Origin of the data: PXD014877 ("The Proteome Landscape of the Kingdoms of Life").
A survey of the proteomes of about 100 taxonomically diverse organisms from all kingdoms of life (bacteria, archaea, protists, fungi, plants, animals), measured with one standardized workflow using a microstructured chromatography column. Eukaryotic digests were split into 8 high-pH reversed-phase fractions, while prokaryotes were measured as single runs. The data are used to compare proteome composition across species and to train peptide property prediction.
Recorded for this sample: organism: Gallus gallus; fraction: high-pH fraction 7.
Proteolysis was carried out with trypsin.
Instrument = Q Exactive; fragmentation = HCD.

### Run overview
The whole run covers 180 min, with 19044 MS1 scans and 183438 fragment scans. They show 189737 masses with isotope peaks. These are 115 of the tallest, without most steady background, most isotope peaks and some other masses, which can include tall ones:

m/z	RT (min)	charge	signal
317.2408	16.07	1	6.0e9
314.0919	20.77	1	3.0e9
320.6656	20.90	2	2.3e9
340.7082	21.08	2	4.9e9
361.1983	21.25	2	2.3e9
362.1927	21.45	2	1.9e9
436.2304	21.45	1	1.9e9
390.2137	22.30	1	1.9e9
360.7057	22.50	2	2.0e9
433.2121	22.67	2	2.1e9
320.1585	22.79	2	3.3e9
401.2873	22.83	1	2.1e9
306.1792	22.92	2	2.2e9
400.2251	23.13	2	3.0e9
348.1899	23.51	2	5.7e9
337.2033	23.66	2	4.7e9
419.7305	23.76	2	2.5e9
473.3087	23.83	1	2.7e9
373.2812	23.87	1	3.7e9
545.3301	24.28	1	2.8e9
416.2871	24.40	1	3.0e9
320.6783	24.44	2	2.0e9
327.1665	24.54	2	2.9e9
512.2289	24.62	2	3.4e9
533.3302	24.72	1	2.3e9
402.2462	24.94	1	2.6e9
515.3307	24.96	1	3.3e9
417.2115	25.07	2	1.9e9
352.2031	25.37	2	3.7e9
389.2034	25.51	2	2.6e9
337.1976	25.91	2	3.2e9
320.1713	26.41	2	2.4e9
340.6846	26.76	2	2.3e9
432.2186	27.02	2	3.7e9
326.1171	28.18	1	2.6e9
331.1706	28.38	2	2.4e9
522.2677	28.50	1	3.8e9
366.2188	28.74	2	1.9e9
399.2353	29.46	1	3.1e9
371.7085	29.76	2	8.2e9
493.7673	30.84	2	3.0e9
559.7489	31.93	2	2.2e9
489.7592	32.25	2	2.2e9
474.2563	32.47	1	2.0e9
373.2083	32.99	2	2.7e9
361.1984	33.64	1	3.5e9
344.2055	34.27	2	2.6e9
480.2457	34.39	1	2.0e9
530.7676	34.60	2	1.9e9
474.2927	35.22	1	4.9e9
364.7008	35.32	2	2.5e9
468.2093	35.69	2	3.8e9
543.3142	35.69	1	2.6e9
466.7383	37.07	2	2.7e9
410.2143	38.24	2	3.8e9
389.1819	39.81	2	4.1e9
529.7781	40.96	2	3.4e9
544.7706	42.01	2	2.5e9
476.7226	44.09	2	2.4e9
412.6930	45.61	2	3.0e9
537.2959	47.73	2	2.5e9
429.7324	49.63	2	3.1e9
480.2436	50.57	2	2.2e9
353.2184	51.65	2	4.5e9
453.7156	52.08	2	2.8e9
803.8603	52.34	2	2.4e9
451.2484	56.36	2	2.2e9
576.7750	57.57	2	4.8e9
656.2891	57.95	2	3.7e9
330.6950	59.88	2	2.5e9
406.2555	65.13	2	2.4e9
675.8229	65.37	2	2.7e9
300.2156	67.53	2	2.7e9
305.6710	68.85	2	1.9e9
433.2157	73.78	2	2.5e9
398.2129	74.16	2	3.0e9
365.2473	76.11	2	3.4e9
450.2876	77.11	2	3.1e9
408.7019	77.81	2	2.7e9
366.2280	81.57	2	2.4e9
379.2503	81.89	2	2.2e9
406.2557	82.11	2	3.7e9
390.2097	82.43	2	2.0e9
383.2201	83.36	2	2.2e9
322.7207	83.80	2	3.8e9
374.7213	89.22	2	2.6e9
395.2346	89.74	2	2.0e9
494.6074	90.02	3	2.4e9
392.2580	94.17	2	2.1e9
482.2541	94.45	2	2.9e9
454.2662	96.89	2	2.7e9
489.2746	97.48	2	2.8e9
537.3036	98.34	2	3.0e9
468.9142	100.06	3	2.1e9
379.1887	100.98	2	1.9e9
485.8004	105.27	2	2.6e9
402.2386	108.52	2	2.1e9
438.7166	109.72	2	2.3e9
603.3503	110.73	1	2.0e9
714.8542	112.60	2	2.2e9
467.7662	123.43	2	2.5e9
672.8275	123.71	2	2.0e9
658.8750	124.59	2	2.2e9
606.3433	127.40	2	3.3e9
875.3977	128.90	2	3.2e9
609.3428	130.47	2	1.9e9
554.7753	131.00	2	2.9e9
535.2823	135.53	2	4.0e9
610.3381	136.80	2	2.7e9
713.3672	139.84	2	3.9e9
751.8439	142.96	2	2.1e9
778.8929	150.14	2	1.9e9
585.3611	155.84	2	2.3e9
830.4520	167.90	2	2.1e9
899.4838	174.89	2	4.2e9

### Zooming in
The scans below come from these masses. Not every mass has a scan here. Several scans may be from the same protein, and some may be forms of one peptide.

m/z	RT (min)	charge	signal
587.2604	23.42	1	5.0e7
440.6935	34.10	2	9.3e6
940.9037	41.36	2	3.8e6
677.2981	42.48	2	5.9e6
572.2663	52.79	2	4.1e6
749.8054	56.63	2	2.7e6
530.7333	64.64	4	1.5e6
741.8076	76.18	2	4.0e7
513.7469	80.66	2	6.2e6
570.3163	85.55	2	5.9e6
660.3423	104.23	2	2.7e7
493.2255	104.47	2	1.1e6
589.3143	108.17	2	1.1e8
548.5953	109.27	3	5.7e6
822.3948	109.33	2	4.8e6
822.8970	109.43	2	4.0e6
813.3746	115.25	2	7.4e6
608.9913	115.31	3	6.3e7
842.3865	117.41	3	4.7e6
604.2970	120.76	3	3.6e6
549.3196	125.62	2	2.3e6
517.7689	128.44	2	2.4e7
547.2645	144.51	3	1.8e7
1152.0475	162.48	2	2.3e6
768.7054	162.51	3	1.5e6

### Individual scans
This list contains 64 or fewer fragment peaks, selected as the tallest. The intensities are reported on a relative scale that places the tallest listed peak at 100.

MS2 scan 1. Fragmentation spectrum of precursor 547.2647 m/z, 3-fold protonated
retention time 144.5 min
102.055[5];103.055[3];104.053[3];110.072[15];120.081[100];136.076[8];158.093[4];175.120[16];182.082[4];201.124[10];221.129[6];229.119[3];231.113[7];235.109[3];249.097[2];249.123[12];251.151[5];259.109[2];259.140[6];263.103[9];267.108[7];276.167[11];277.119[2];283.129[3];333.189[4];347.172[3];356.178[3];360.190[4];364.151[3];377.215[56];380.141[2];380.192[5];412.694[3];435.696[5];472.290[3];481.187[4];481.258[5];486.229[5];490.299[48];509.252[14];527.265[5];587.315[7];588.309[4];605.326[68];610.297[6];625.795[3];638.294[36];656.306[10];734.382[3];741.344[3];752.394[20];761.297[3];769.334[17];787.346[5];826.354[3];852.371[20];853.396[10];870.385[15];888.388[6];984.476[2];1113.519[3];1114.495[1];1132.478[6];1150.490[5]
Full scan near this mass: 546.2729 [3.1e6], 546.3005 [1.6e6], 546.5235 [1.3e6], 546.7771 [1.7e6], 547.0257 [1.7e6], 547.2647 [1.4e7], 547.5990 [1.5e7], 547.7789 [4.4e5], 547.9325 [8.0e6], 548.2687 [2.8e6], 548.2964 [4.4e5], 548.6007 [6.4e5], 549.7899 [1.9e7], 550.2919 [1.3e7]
Assignment: EFLHEMTFDLTTR
Match probability: 99%
Assigned peaks: 102.055 -> a1+, 104.053 -> immonium M, 110.072 -> immonium H, 120.081 -> immonium F, 158.093 -> y1-NH3+, 175.120 -> y1+, 201.124 -> int DL-CO, 229.119 -> int DL, 235.109 -> int FD-CO, 249.097 -> int HE-H2O, 249.123 -> a2+, 251.151 -> int LH, 259.109 -> b2-H2O+, 259.140 -> y2-NH3+, 263.103 -> int FD, 267.108 -> int HE, 276.167 -> y2+, 277.119 -> b2+, 360.190 -> y3-NH3+, 364.151 -> int TFD, 377.215 -> y3+, 380.192 -> int LHE, 435.696 -> b7-H2O++, 472.290 -> y4-H2O+, 490.299 -> y4+, 509.252 -> b4-H2O+, 527.265 -> b4+, 587.315 -> y5-H2O+, 605.326 -> y5+, 625.795 -> y10++, 638.294 -> b5-H2O+, 656.306 -> b5+, 734.382 -> y6-H2O+, 752.394 -> y6+, 769.334 -> b6-H2O+, 787.346 -> b6+, 870.385 -> b7-H2O+, 888.388 -> b7+, 984.476 -> y8+, 1113.519 -> y9+, 1132.478 -> b9-H2O+, 1150.490 -> b9+

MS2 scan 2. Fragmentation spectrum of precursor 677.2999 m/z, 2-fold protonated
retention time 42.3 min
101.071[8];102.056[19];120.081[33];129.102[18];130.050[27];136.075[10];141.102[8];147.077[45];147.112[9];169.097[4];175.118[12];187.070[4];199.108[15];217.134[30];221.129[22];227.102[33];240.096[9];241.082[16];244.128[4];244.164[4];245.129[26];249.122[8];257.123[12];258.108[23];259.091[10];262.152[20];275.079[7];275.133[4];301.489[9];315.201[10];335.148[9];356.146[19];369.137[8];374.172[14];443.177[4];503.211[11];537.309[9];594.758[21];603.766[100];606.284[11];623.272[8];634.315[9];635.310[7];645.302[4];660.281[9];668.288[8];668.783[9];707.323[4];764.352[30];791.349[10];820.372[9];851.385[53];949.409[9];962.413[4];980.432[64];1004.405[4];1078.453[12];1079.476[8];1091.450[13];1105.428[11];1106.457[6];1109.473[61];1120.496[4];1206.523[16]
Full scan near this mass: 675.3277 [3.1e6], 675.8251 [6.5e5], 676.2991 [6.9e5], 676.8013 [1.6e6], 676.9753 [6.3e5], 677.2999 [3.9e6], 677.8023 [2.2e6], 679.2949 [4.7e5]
Assignment: FPEESGTNTESR
Match probability: 99%
Assigned peaks: 102.056 -> immonium E, 120.081 -> immonium F, 175.118 -> y1+, 199.108 -> int PE-CO, 217.134 -> a2+, 227.102 -> int PE, 241.082 -> int EE-H2O, 245.129 -> b2+, 259.091 -> int EE, 262.152 -> y2+, 356.146 -> int PEE, 374.172 -> b3+, 443.177 -> int PEES, 503.211 -> b4+, 594.758 -> y11-H2O++, 603.766 -> y11++, 606.284 -> y5+, 668.288 -> prec-H2O++, 668.783 -> prec-NH3++, 707.323 -> y6+, 764.352 -> y7+, 851.385 -> y8+, 962.413 -> y9-H2O+, 980.432 -> y9+, 1091.450 -> y10-H2O+, 1109.473 -> y10+, 1206.523 -> y11+

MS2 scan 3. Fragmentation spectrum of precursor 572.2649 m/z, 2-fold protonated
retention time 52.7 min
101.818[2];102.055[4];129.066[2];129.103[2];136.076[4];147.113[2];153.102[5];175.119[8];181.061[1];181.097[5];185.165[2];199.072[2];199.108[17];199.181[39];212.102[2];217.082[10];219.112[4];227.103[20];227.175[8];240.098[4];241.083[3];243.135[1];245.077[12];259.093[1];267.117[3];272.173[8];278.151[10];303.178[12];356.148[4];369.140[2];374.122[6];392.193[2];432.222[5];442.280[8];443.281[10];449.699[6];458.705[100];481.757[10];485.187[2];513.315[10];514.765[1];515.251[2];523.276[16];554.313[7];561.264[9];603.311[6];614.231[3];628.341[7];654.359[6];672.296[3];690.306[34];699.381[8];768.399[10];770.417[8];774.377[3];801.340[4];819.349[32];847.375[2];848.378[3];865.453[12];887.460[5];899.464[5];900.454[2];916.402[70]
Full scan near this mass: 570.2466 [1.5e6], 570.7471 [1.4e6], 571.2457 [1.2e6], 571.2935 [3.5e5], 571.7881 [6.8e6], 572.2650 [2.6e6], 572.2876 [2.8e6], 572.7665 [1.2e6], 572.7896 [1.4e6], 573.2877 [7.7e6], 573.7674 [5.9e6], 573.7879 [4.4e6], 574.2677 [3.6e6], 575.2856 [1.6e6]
Assignment: DEEAADAPGLR
Match probability: 90%
Assigned peaks: 102.055 -> immonium E, 175.119 -> y1+, 217.082 -> a2+, 245.077 -> b2+, 374.122 -> b3+, 442.280 -> y4+, 513.315 -> y5+, 628.341 -> y6+, 699.381 -> y7+, 770.417 -> y8+, 899.464 -> y9+

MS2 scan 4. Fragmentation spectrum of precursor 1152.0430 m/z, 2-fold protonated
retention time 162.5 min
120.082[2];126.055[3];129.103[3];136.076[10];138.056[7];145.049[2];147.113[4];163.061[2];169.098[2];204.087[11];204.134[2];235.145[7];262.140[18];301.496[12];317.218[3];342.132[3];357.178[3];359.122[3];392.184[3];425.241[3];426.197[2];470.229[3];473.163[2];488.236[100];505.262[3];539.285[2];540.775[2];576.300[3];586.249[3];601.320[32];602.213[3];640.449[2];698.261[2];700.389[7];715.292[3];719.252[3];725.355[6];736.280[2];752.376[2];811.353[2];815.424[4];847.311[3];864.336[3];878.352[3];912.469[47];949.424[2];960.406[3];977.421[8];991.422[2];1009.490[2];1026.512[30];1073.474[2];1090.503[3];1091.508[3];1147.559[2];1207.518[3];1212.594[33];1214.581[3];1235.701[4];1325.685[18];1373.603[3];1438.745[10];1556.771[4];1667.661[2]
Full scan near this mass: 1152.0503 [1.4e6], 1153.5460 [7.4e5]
Assignment: VYENDDQLLWNPDVLPEDK at M+1
Match probability: 99%
Assigned peaks: 129.103 -> y1-H2O+, 136.076 -> immonium Y, 147.113 -> y1+, 235.145 -> a2+, 262.140 -> y2+, 342.132 -> int PED, 357.178 -> int DQL, 359.122 -> int END, 392.184 -> b3+, 425.241 -> int PDVL, 426.197 -> int NPDV, 470.229 -> y4-H2O+, 473.163 -> int NDDQ, 488.236 -> y4+, 601.320 -> y5+, 700.389 -> y6+, 719.252 -> b6-NH3+, 736.280 -> b6+, 815.424 -> y7+, 847.311 -> b7-NH3+, 864.336 -> b7+, 912.469 -> y8+, 949.424 -> a8+, 960.406 -> b8-NH3+, 977.421 -> b8+, 1009.490 -> y9-NH3+, 1026.512 -> y9+, 1073.474 -> b9-NH3+, 1090.503 -> b9+, 1091.508 -> b9+ 13C, 1212.594 -> y10+, 1325.685 -> y11+, 1373.603 -> b11-NH3+, 1438.745 -> y12+

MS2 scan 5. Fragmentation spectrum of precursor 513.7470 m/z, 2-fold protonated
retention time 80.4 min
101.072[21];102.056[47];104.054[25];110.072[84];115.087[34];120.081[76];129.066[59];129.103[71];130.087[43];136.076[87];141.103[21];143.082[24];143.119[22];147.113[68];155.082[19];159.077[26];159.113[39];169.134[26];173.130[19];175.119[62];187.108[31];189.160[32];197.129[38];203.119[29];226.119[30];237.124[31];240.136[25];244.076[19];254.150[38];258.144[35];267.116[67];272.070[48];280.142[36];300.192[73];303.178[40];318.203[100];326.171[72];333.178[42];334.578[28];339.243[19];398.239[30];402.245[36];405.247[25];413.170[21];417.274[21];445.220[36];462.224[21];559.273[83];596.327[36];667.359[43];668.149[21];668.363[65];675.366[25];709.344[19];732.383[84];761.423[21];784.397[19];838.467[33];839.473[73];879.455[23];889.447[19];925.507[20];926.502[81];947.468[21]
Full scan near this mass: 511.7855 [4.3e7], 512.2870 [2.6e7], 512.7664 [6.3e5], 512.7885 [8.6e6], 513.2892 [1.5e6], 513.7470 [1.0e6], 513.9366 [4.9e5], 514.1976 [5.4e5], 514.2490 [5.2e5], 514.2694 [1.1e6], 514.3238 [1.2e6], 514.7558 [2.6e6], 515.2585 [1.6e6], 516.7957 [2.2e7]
Assignment: M(+15.99)FGC(+57.02)LVAGR
Match probability: 99%
Assigned peaks: 104.054 -> immonium M, 120.081 -> immonium F, 175.119 -> y1+, 267.116 -> a2+, 303.178 -> y3+, 402.245 -> y4+, 675.366 -> y6+, 732.383 -> y7+, 879.455 -> y8+

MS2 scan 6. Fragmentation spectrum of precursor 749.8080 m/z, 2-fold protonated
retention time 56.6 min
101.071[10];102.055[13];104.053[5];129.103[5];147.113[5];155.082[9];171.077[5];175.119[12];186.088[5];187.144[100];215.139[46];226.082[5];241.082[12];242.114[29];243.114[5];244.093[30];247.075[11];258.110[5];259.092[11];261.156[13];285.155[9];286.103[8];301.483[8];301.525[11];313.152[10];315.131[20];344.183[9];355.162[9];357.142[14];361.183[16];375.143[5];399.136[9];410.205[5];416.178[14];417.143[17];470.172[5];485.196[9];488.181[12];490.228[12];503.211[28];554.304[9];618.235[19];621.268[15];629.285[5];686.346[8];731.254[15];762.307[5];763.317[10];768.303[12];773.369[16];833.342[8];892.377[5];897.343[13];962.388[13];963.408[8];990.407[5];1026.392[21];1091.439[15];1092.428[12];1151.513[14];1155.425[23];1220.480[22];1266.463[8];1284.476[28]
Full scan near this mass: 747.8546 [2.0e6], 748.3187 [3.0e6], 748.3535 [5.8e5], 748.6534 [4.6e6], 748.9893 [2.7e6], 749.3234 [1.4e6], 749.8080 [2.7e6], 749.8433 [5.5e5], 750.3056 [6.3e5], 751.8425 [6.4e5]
Assignment: TLEEEEM(+15.99)MEGER
Match probability: 95%
Assigned peaks: 102.055 -> immonium E, 104.053 -> immonium M, 175.119 -> y1+, 187.144 -> a2+, 215.139 -> b2+, 344.183 -> b3+, 361.183 -> y3+, 490.228 -> y4+, 621.268 -> y5+, 768.303 -> y6+, 833.342 -> y7-CH4SO+, 897.343 -> y7+, 962.388 -> y8-CH4SO+, 1026.392 -> y8+, 1091.439 -> y9-CH4SO+, 1155.425 -> y9+, 1220.480 -> y10-CH4SO+, 1266.463 -> y10-H2O+, 1284.476 -> y10+

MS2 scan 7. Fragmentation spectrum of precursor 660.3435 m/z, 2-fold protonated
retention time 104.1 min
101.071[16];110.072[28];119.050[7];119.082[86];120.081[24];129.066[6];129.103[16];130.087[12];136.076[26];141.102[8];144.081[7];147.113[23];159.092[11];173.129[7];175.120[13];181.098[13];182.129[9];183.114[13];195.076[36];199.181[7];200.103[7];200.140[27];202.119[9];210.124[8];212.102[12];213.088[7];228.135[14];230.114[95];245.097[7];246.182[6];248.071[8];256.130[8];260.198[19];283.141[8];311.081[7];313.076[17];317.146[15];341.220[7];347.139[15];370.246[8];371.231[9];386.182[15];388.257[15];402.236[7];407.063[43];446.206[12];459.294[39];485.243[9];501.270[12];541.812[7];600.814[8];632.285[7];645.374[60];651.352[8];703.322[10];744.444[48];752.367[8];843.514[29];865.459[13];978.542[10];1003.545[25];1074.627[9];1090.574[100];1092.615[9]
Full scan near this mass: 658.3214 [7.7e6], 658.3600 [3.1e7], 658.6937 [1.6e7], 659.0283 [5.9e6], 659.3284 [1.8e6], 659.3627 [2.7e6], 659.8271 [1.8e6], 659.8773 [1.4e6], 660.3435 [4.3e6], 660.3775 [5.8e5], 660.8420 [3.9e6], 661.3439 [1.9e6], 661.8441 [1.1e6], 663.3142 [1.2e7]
Assignment: TQSC(+57.02)VVWAQIK
Match probability: 99%
Assigned peaks: 101.071 -> immonium Q, 129.103 -> y1-H2O+, 130.087 -> y1-NH3+, 147.113 -> y1+, 159.092 -> immonium W, 200.103 -> int AQ, 202.119 -> a2+, 212.102 -> b2-H2O+, 213.088 -> b2-NH3+, 230.114 -> b2+, 248.071 -> int SC(+57.02), 260.198 -> y2+, 317.146 -> b3+, 347.139 -> int SC(+57.02)V, 370.246 -> y3-H2O+, 371.231 -> y3-NH3+, 386.182 -> int WAQ, 388.257 -> y3+, 446.206 -> int SC(+57.02)VV, 459.294 -> y4+, 600.814 -> y10-H2O++, 645.374 -> y5+, 744.444 -> y6+, 843.514 -> y7+, 1003.545 -> y8+, 1090.574 -> y9+

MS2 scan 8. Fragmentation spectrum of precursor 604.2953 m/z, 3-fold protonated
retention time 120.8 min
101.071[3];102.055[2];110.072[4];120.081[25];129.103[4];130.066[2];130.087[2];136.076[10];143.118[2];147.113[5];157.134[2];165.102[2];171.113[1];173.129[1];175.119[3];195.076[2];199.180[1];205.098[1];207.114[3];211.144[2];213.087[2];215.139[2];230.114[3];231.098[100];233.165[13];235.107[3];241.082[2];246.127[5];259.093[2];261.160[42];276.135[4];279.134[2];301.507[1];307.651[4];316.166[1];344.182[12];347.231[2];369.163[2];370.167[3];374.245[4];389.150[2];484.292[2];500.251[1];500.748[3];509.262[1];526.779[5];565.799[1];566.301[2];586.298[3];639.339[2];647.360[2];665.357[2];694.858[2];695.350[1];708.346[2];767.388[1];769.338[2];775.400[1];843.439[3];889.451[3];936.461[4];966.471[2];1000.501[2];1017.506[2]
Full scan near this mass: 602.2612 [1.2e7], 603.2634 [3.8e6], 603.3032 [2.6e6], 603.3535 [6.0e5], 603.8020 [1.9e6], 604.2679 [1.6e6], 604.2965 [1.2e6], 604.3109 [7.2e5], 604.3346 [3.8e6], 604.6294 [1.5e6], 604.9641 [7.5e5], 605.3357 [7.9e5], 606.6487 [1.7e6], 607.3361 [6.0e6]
Assignment: EEFQFLQNQYHSLK
Match probability: 99%
Assigned peaks: 101.071 -> immonium Q, 102.055 -> a1+, 110.072 -> immonium H, 120.081 -> immonium F, 129.103 -> y1-H2O+, 130.087 -> y1-NH3+, 136.076 -> immonium Y, 147.113 -> y1+, 231.098 -> a2+, 233.165 -> int FL-CO, 241.082 -> b2-H2O+, 259.093 -> b2+, 261.160 -> int FL, 276.135 -> int FQ, 347.231 -> y3+, 484.292 -> y4+, 500.251 -> y8-H2O++, 500.748 -> y8-NH3++, 509.262 -> y8++, 565.799 -> y9++, 566.301 -> y9++ 13C, 639.339 -> y10++, 647.360 -> y5+, 694.858 -> y11-NH3++, 775.400 -> y6+, 889.451 -> y7+, 1000.501 -> y8-NH3+, 1017.506 -> y8+

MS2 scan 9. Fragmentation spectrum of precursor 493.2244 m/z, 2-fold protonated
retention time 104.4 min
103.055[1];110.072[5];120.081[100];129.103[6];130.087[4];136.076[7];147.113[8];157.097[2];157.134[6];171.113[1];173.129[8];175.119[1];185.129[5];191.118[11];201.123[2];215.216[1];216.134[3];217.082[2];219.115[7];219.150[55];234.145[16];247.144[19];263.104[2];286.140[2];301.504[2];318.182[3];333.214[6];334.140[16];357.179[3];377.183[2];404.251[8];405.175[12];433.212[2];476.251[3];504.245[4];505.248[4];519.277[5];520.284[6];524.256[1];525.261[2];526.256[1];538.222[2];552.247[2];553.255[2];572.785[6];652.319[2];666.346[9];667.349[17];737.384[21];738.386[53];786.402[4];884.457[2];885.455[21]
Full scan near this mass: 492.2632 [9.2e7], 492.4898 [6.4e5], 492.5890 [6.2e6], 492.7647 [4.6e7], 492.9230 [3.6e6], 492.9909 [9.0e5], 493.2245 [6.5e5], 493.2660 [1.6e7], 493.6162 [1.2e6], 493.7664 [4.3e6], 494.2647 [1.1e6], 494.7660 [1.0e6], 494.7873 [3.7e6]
Assignment: no reliable match

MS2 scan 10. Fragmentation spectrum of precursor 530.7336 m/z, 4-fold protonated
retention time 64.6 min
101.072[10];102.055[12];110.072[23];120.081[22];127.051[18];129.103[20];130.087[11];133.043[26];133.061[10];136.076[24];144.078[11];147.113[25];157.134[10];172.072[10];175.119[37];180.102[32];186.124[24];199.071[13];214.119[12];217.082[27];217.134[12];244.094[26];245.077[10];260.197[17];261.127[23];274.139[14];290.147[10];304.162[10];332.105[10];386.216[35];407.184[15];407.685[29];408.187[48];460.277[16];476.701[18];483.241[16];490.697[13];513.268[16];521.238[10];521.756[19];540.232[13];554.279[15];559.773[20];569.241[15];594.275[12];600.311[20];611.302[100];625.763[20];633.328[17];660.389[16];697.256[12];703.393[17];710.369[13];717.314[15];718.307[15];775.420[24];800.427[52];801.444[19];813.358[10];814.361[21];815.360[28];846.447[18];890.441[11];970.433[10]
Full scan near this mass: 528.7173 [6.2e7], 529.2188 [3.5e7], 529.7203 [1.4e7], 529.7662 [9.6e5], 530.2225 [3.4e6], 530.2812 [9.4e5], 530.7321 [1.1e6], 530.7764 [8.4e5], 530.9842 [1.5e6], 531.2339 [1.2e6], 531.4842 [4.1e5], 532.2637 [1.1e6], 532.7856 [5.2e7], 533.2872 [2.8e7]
Assignment: FDHHC(+57.02)PWVGNC(+57.02)VGAGNHR
Match probability: 99%
Assigned peaks: 110.072 -> immonium H, 120.081 -> immonium F, 133.043 -> immonium C(cam), 175.119 -> y1+, 332.105 -> int GNC(+57.02), 483.241 -> y4+, 490.697 -> b7++, 521.238 -> y10++, 540.232 -> b8++, 554.279 -> y5+, 594.275 -> y6-NH3+, 611.302 -> y6+, 625.763 -> b10++, 697.256 -> b5+, 710.369 -> y7+

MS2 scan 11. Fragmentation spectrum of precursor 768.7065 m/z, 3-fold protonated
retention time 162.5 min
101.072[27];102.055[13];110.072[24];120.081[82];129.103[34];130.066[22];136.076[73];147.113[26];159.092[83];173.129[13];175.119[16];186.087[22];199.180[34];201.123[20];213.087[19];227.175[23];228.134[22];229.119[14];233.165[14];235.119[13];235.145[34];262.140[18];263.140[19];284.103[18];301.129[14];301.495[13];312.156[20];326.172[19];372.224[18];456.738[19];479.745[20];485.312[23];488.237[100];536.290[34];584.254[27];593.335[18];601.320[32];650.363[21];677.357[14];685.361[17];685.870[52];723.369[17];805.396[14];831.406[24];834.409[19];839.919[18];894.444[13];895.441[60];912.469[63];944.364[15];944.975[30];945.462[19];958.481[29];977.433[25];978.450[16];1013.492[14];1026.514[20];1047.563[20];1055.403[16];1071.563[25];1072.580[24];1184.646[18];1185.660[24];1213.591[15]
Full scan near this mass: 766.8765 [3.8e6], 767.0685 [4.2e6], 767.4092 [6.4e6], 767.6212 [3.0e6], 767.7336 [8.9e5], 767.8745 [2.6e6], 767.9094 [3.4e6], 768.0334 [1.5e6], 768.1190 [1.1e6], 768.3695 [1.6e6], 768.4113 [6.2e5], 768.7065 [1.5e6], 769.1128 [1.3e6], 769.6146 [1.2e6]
Assignment: VYENDDQLLWNPDVLPEDK at M+2
Match probability: 90%
Assigned peaks: 101.072 -> immonium Q, 102.055 -> immonium E, 129.103 -> y1-H2O+, 136.076 -> immonium Y, 147.113 -> y1+, 159.092 -> immonium W, 235.145 -> a2+, 262.140 -> y2+, 263.140 -> b2+, 312.156 -> int PDV, 456.738 -> y8++, 488.237 -> y4+, 601.320 -> y5+, 895.441 -> y8-NH3+, 912.469 -> y8+, 1026.514 -> y9+

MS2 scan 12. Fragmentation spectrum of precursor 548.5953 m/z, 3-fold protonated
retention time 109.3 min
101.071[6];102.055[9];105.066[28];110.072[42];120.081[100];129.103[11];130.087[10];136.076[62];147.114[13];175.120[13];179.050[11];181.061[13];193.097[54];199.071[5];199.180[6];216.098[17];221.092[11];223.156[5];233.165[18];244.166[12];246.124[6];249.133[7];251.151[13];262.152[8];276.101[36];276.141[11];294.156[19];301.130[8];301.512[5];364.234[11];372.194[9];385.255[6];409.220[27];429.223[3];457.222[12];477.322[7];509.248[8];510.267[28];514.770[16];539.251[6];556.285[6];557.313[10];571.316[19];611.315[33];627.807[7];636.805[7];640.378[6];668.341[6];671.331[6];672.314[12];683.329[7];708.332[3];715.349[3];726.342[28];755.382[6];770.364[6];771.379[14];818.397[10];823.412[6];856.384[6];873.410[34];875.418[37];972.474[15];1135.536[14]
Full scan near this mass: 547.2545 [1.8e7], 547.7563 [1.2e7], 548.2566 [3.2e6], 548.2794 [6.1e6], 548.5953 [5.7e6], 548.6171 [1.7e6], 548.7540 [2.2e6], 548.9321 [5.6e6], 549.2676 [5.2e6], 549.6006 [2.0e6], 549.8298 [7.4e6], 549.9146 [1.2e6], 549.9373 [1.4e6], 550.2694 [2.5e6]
Assignment: SQGVHYVFDTTFSR
Match probability: 90%
Assigned peaks: 101.071 -> immonium Q, 110.072 -> immonium H, 120.081 -> immonium F, 136.076 -> immonium Y, 175.120 -> y1+, 199.071 -> b2-NH3+, 216.098 -> b2+, 246.124 -> b5-H2O++, 262.152 -> y2+, 294.156 -> int GVH, 301.130 -> int HY, 409.220 -> y3+, 457.222 -> int GVHY, 509.248 -> b5+, 510.267 -> y4+, 611.315 -> y5+, 636.805 -> y10++, 672.314 -> b6+, 708.332 -> y6-H2O+, 726.342 -> y6+, 770.364 -> y13-NH3++, 771.379 -> b7+, 856.384 -> y7-NH3+, 873.410 -> y7+, 972.474 -> y8+, 1135.536 -> y9+

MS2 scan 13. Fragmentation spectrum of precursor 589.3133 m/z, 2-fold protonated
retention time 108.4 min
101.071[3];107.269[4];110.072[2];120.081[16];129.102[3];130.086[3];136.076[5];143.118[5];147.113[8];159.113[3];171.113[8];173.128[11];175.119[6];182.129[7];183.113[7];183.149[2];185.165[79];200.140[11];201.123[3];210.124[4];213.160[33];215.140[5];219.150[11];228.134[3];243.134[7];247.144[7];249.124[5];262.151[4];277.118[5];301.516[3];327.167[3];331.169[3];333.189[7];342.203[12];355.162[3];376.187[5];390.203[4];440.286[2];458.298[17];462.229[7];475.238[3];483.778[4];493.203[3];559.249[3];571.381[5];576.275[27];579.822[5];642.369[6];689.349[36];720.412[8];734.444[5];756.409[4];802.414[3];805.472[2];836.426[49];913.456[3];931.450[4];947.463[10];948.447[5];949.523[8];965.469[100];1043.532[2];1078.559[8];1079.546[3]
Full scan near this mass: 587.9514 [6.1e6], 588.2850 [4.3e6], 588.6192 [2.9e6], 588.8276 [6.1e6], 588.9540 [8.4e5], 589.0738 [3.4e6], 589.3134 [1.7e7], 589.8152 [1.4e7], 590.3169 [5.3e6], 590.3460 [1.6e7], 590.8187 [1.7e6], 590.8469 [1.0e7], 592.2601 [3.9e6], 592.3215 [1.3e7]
Assignment: VIEFLNEASR
Match probability: 99%
Assigned peaks: 120.081 -> immonium F, 175.119 -> y1+, 185.165 -> a2+, 200.140 -> int LN-CO, 213.160 -> b2+, 215.140 -> int IE-CO, 228.134 -> int LN, 243.134 -> int IE, 249.124 -> int EF-CO, 262.151 -> y2+, 277.118 -> int EF, 333.189 -> y3+, 342.203 -> b3+, 390.203 -> int IEF, 462.229 -> y4+, 559.249 -> y5-NH3+, 576.275 -> y5+, 836.426 -> y7+, 947.463 -> y8-H2O+, 948.447 -> y8-NH3+, 965.469 -> y8+, 1078.559 -> y9+

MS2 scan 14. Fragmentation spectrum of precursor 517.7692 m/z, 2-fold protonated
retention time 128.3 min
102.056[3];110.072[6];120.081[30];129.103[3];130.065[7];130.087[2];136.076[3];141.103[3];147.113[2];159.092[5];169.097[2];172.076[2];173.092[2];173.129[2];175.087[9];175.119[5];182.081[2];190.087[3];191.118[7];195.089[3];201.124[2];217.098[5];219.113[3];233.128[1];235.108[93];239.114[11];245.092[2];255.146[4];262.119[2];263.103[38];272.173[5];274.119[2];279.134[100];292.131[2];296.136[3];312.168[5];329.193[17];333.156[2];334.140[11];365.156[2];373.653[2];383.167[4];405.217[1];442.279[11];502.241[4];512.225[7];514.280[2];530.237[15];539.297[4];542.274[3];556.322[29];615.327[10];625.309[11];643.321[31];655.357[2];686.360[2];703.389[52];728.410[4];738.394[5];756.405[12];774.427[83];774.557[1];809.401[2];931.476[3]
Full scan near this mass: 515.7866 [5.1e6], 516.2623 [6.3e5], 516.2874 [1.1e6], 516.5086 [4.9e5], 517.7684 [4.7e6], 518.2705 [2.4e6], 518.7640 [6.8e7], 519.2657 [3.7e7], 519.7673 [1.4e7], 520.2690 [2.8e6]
Assignment: THGSFIIPY
Match probability: 99%
Assigned peaks: 110.072 -> immonium H, 120.081 -> immonium F, 136.076 -> immonium Y, 182.081 -> y1+, 239.114 -> b2+, 274.119 -> int GSF-H2O, 279.134 -> y2+, 292.131 -> int GSF, 296.136 -> b3+, 365.156 -> b4-H2O+, 383.167 -> b4+, 405.217 -> int GSFI, 502.241 -> a5+, 512.225 -> b5-H2O+, 530.237 -> b5+, 615.327 -> a6+, 625.309 -> b6-H2O+, 643.321 -> b6+, 728.410 -> a7+, 738.394 -> b7-H2O+, 756.405 -> b7+

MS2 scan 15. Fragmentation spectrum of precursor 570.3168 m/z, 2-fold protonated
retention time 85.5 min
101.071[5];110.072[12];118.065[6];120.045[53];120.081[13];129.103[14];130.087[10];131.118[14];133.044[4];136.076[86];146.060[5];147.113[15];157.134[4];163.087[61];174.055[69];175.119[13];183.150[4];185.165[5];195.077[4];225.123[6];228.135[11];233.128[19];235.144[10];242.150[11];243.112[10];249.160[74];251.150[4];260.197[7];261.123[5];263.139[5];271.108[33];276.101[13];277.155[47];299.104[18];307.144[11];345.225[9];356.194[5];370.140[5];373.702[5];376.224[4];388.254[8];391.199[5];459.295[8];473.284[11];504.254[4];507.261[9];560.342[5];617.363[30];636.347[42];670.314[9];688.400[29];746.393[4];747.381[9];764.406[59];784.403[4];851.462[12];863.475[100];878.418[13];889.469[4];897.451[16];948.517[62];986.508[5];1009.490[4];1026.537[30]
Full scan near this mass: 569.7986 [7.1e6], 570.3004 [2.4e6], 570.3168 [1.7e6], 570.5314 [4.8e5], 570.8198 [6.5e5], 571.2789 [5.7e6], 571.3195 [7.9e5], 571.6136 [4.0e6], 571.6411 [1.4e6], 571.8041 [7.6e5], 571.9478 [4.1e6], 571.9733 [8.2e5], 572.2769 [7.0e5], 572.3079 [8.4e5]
Assignment: IYVQYQGIR
Match probability: 98%
Assigned peaks: 101.071 -> immonium Q, 136.076 -> immonium Y, 175.119 -> y1+, 228.135 -> int VQ, 235.144 -> int YV-CO, 249.160 -> a2+, 263.139 -> int YV, 277.155 -> b2+, 345.225 -> y3+, 376.224 -> b3+, 391.199 -> int YVQ, 473.284 -> y4+, 636.347 -> y5+, 747.381 -> y6-NH3+, 764.406 -> y6+, 863.475 -> y7+, 1026.537 -> y8+

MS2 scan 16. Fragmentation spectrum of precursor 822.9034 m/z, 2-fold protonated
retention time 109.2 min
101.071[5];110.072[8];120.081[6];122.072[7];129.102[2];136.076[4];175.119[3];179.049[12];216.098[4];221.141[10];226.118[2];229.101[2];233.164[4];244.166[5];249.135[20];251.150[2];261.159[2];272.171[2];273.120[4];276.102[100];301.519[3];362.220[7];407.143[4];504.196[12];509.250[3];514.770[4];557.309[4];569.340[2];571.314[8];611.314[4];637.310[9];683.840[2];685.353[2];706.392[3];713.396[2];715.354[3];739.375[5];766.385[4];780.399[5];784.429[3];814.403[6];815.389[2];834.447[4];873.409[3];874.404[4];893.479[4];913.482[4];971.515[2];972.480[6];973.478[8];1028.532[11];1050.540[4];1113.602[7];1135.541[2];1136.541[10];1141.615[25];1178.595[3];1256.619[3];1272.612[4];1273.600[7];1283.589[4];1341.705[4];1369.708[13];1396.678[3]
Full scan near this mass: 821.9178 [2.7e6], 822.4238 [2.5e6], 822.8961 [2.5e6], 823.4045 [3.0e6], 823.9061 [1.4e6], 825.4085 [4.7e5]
Assignment: SQGVHYVFDTTFSR at M+1
Match probability: 75%
Alternatives: other (prob. 25%)
Assigned peaks: 101.071 -> immonium Q, 110.072 -> immonium H, 120.081 -> immonium F, 136.076 -> immonium Y, 175.119 -> y1+, 216.098 -> b2+, 273.120 -> b3+, 509.250 -> b5+, 611.314 -> y5+, 873.409 -> y7+, 874.404 -> y7+ 13C, 972.480 -> y8+, 973.478 -> y8+ 13C, 1135.541 -> y9+, 1136.541 -> y9+ 13C, 1272.612 -> y10+

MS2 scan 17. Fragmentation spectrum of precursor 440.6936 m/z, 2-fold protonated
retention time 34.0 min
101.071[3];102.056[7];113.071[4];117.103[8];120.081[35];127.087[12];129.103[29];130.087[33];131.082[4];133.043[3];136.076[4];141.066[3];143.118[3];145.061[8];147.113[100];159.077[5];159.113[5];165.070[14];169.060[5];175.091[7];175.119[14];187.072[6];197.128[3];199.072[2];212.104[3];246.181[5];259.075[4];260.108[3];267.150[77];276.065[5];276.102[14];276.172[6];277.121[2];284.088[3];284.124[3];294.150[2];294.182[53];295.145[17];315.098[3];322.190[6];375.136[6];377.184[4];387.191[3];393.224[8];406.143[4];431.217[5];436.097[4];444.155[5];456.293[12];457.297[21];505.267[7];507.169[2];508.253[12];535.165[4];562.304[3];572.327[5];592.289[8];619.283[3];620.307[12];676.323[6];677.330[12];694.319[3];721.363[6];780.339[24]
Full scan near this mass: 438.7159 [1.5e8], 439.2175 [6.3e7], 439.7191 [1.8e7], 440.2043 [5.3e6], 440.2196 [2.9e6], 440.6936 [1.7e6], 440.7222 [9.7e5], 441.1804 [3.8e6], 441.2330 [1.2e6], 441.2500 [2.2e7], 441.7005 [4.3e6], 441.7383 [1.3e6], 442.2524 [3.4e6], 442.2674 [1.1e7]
Assignment: EGGEDAFR
Match probability: 80%
Alternatives: other (prob. 20%)
Assigned peaks: 102.056 -> a1+, 120.081 -> immonium F, 159.077 -> a2+, 169.060 -> b2-H2O+, 175.119 -> y1+, 187.072 -> b2+, 322.190 -> y2+, 393.224 -> y3+, 508.253 -> y4+, 619.283 -> y5-H2O+, 694.319 -> y6+

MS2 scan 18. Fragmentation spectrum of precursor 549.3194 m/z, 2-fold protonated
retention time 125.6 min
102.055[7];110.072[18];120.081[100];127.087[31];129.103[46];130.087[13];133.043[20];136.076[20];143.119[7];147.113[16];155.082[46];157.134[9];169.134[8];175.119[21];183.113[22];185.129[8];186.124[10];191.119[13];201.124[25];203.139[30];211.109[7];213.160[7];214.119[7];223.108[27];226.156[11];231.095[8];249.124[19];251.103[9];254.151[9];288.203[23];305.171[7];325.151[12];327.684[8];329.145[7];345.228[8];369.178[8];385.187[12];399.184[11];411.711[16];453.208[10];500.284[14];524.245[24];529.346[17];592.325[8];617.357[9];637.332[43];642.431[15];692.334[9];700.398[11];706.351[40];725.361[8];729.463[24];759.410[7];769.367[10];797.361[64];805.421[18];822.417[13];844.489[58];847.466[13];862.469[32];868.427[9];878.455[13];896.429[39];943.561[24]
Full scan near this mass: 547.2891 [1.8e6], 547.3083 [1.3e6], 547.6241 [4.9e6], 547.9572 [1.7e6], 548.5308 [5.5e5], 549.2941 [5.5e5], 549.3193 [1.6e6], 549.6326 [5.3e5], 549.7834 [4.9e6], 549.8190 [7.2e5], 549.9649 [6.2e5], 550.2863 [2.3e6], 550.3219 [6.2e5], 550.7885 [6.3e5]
Assignment: GPVDSLALGLR
Match probability: 99%
Assigned peaks: 127.087 -> a2+, 155.082 -> b2+, 175.119 -> y1+, 226.156 -> a3+, 254.151 -> b3+, 288.203 -> y2+, 345.228 -> y3+, 369.178 -> b4+, 529.346 -> y5+, 642.431 -> y6+, 729.463 -> y7+, 844.489 -> y8+, 943.561 -> y9+

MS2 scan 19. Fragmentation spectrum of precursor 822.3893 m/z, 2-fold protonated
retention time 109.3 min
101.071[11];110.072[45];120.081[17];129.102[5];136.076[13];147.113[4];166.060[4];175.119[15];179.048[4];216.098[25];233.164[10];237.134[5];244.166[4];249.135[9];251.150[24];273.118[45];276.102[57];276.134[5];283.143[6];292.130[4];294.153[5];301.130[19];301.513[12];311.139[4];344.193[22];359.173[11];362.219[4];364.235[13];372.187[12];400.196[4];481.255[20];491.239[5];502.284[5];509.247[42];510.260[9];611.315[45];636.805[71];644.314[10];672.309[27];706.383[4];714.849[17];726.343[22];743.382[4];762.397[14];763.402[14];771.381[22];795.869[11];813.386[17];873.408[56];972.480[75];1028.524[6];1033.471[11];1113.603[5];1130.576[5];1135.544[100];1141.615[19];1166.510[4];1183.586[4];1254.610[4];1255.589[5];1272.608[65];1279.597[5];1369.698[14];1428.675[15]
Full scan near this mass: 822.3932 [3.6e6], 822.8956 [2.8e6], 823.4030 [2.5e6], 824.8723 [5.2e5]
The same neutral mass as scan 12, in a different charge state and at about the same time. Recurring here: that scan's y1+, y4+, y5+, y6+, y7+, y8+, y9+ and y10++.
Assignment: SQGVHYVFDTTFSR
Match probability: 90%
Assigned peaks: 101.071 -> immonium Q, 110.072 -> immonium H, 120.081 -> immonium F, 136.076 -> immonium Y, 175.119 -> y1+, 216.098 -> b2+, 237.134 -> int VH, 273.118 -> b3+, 294.153 -> int GVH, 301.130 -> int HY, 344.193 -> a4+, 372.187 -> b4+, 400.196 -> int VHY, 481.255 -> a5+, 491.239 -> b5-H2O+, 509.247 -> b5+, 510.260 -> y4+, 611.315 -> y5+, 636.805 -> y10++, 644.314 -> a6+, 672.309 -> b6+, 714.849 -> y12++, 726.343 -> y6+, 743.382 -> a7+, 771.381 -> b7+, 813.386 -> prec-H2O++, 873.408 -> y7+, 972.480 -> y8+, 1033.471 -> b9+, 1135.544 -> y9+, 1255.589 -> y10-NH3+, 1272.608 -> y10+, 1428.675 -> y12+

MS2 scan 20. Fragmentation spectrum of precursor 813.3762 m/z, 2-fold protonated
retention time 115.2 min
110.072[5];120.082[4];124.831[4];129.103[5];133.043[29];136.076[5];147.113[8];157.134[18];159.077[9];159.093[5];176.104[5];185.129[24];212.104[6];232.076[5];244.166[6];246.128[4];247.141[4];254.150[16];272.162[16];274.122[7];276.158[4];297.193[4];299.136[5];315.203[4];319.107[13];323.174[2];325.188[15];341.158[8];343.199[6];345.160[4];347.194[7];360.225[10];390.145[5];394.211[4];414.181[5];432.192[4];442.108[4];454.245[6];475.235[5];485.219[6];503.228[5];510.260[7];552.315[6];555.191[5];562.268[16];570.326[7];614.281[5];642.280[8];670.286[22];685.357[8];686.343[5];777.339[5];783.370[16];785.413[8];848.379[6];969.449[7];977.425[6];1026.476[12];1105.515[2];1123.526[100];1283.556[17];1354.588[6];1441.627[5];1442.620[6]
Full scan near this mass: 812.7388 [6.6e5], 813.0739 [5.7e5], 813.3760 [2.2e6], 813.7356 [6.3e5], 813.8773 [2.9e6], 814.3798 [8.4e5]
Assignment: LASAC(+57.02)PGWIC(+57.02)YAEK
Match probability: 99%
Assigned peaks: 129.103 -> y1-H2O+, 133.043 -> immonium C(cam), 136.076 -> immonium Y, 147.113 -> y1+, 157.134 -> a2+, 159.077 -> int AS, 159.093 -> immonium W, 185.129 -> b2+, 232.076 -> int AC(+57.02), 244.166 -> a3+, 246.128 -> int IC(+57.02)-CO, 254.150 -> b3-H2O+, 272.162 -> b3+, 274.122 -> int IC(+57.02), 276.158 -> y2+, 315.203 -> a4+, 319.107 -> int SAC(+57.02), 325.188 -> b4-H2O+, 343.199 -> b4+, 347.194 -> y3+, 390.145 -> int ASAC(+57.02), 454.245 -> int PGWI, 475.235 -> a5+, 485.219 -> b5-H2O+, 503.228 -> b5+, 510.260 -> y4+, 562.268 -> y9++, 614.281 -> int PGWIC(+57.02), 642.280 -> y10++, 670.286 -> y5+, 777.339 -> int PGWIC(+57.02)Y, 783.370 -> y6+, 969.449 -> y7+, 1026.476 -> y8+, 1105.515 -> y9-H2O+, 1123.526 -> y9+, 1283.556 -> y10+, 1354.588 -> y11+, 1441.627 -> y12+, 1442.620 -> y12+ 13C

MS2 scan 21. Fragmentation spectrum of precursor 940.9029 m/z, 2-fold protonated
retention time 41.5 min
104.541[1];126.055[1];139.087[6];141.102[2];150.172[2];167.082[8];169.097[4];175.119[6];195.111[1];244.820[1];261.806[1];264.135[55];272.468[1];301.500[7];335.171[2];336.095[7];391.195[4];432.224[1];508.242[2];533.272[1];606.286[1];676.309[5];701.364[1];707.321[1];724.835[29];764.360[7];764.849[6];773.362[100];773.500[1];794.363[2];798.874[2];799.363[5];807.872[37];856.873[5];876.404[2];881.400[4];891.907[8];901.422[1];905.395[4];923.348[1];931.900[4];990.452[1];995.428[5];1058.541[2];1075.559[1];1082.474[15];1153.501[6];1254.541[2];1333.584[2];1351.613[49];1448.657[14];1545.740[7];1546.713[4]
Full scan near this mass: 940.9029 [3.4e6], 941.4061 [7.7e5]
Assignment: APS(+79.97)PPPTASNSSTSQSER
Match probability: 99%
Assigned peaks: 141.102 -> a2+, 169.097 -> b2+, 175.119 -> y1+, 195.111 -> int PP, 335.171 -> b4-H3PO4+, 336.095 -> b3+, 391.195 -> y3+, 432.224 -> b5-H3PO4+, 606.286 -> y5+, 676.309 -> y13++, 701.364 -> b8-H3PO4+, 707.321 -> y6+, 724.835 -> y14++, 764.360 -> y15-H2O++, 764.849 -> y15-NH3++, 773.362 -> y15++, 794.363 -> y7+, 807.872 -> y16-H3PO4++, 856.873 -> y16++, 881.400 -> y8+, 891.907 -> prec-H3PO4++, 905.395 -> y17++, 931.900 -> prec-H2O++, 995.428 -> y9+, 1082.474 -> y10+, 1153.501 -> y11+, 1254.541 -> y12+, 1333.584 -> y13-H2O+, 1351.613 -> y13+, 1448.657 -> y14+, 1545.740 -> y15+

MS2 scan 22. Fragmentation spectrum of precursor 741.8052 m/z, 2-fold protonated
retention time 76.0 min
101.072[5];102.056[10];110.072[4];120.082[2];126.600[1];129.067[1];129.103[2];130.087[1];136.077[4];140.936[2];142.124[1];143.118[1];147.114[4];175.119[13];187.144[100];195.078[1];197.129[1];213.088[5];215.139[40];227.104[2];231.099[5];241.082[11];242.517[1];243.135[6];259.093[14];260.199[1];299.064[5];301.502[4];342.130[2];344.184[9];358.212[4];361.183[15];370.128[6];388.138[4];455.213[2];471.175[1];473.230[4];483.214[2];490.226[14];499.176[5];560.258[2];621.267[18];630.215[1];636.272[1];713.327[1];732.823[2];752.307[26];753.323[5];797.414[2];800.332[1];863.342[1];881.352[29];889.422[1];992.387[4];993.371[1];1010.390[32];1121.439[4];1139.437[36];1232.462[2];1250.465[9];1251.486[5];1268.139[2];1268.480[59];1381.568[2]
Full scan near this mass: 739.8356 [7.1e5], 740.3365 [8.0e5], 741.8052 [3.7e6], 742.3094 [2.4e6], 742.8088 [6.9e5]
Compared with scan 6, the neutral mass is about 16.01 Da lighter. The peaks in common include scan 6's b2+, b3+, y1+, y3+, y4+ and y5+. Shifted by that mass: that scan's y6+ to 752.307, y7+ to 881.352, y8+ to 1010.390, y9+ to 1139.437, y10+ to 1268.480.
Assignment: TLEEEEMMEGER
Match probability: 99%
Assigned peaks: 102.056 -> immonium E, 175.119 -> y1+, 187.144 -> a2+, 197.129 -> b2-H2O+, 215.139 -> b2+, 231.099 -> int EE-CO, 241.082 -> int EE-H2O, 243.135 -> int LE, 259.093 -> int EE, 344.184 -> b3+, 361.183 -> y3+, 370.128 -> int EEE-H2O, 388.138 -> int EEE, 455.213 -> b4-H2O+, 490.226 -> y4+, 621.267 -> y5+, 752.307 -> y6+, 863.342 -> y7-H2O+, 881.352 -> y7+, 992.387 -> y8-H2O+, 1010.390 -> y8+, 1139.437 -> y9+, 1250.465 -> y10-H2O+, 1268.480 -> y10+, 1381.568 -> y11+

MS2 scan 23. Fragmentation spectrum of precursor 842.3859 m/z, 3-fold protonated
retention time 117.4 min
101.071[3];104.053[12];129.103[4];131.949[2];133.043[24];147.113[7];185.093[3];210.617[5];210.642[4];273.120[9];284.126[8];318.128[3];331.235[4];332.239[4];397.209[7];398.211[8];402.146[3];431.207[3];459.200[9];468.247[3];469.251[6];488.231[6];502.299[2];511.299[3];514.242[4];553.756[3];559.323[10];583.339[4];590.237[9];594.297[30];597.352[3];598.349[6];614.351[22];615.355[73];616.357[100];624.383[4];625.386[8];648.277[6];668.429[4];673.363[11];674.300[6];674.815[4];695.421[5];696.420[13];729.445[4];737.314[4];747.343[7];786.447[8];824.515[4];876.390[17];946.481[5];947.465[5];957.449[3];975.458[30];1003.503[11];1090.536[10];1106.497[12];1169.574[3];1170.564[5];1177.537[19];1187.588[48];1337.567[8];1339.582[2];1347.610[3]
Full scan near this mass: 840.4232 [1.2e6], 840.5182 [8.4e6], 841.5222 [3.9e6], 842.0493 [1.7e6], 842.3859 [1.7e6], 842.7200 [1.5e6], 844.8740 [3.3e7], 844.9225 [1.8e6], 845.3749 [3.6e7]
Assignment: SPYHYVEVMAC(+57.02)PSGC(+57.02)LNGGGQIK at M+1
Match probability: 99%
Assigned peaks: 101.071 -> immonium Q, 104.053 -> immonium M, 129.103 -> y1-H2O+, 133.043 -> immonium C(cam), 147.113 -> y1+, 185.093 -> b2+, 402.146 -> int C(+57.02)PSG, 488.231 -> b8++, 502.299 -> y5+, 553.756 -> b9++, 559.323 -> y6+, 594.297 -> y12++, 648.277 -> b5+, 673.363 -> y7+, 747.343 -> b6+, 786.447 -> y8+, 876.390 -> b7+, 946.481 -> y9+, 947.465 -> a8+, 957.449 -> b8-H2O+, 975.458 -> b8+, 1003.503 -> y10+, 1090.536 -> y11+, 1106.497 -> b9+, 1169.574 -> y12-H2O+, 1170.564 -> y12-NH3+, 1177.537 -> b10+, 1187.588 -> y12+, 1337.567 -> b11+, 1347.610 -> y13+

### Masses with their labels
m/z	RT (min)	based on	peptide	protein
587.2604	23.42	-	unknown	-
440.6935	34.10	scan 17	EGGEDAFR (uncertain)	ALKBH1, if the peptide is right
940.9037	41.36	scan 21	APS(+79.97)PPPTASNSSTSQSER	MIER1
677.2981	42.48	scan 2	FPEESGTNTESR	ALKBH1
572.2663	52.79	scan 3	DEEAADAPGLR	CCNA2
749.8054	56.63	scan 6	TLEEEEM(+15.99)MEGER	MIER1
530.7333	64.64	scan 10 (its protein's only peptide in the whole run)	FDHHC(+57.02)PWVGNC(+57.02)VGAGNHR	ZDHHC17 (rests on one peptide)
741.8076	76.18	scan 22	TLEEEEMMEGER	MIER1
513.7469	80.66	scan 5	M(+15.99)FGC(+57.02)LVAGR	HIKESHI
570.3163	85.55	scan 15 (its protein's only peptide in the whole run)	IYVQYQGIR	GLT1D1 (rests on one peptide)
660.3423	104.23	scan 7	TQSC(+57.02)VVWAQIK	SUSD1
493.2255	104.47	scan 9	unknown	-
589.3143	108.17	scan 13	VIEFLNEASR	MIER1
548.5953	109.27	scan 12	SQGVHYVFDTTFSR	NARFL
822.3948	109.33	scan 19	SQGVHYVFDTTFSR	NARFL
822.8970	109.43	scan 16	SQGVHYVFDTTFSR at M+1 (uncertain)	NARFL, if the peptide is right
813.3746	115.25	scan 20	LASAC(+57.02)PGWIC(+57.02)YAEK	NARFL (or a close relative)
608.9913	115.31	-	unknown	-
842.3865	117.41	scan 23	SPYHYVEVMAC(+57.02)PSGC(+57.02)LNGGGQIK at M+1	NARFL
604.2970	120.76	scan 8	EEFQFLQNQYHSLK	Groucho/TLE N-terminal Q-rich domain-containing protein (A0A8V1AA75)
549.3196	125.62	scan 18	GPVDSLALGLR	Groucho/TLE N-terminal Q-rich domain-containing protein (A0A8V1AA75)
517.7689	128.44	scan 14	THGSFIIPY	NARFL
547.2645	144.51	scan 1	EFLHEMTFDLTTR	SUSD1
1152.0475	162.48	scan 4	VYENDDQLLWNPDVLPEDK at M+1	MIER1
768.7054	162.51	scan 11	VYENDDQLLWNPDVLPEDK at M+2	MIER1

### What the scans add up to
- Scans 1 and 7: 2 peptides of Sushi domain containing 1 (SUSD1, A0A8V0XS79). These scans cover residues 487-499 and 657-667 of its 740 residues.
- Scans 4, 6, 11, 13, 21 and 22: 4 peptides of Mesoderm induction early response protein 1 (MIER1, Q5ZKT9). These scans cover residues 38-49, 207-235 and 377-394 of its 513 residues.
- Scans 8 and 18: 2 peptides of Groucho/TLE N-terminal Q-rich domain-containing protein (LOC100857637, A0A8V1AA75). These scans cover residues 94-107 and 397-407 of its 811 residues.
- Scans 12, 14, 19, 20 and 23: 4 peptides of Nuclear prelamin A recognition factor-like protein (NARFL, A0A8V0Z7C1). These scans cover residues 145-158, 186-208 and 383-405 of its 474 residues. 1 of the peptides could also come from a close relative. Scan 16 may belong here too.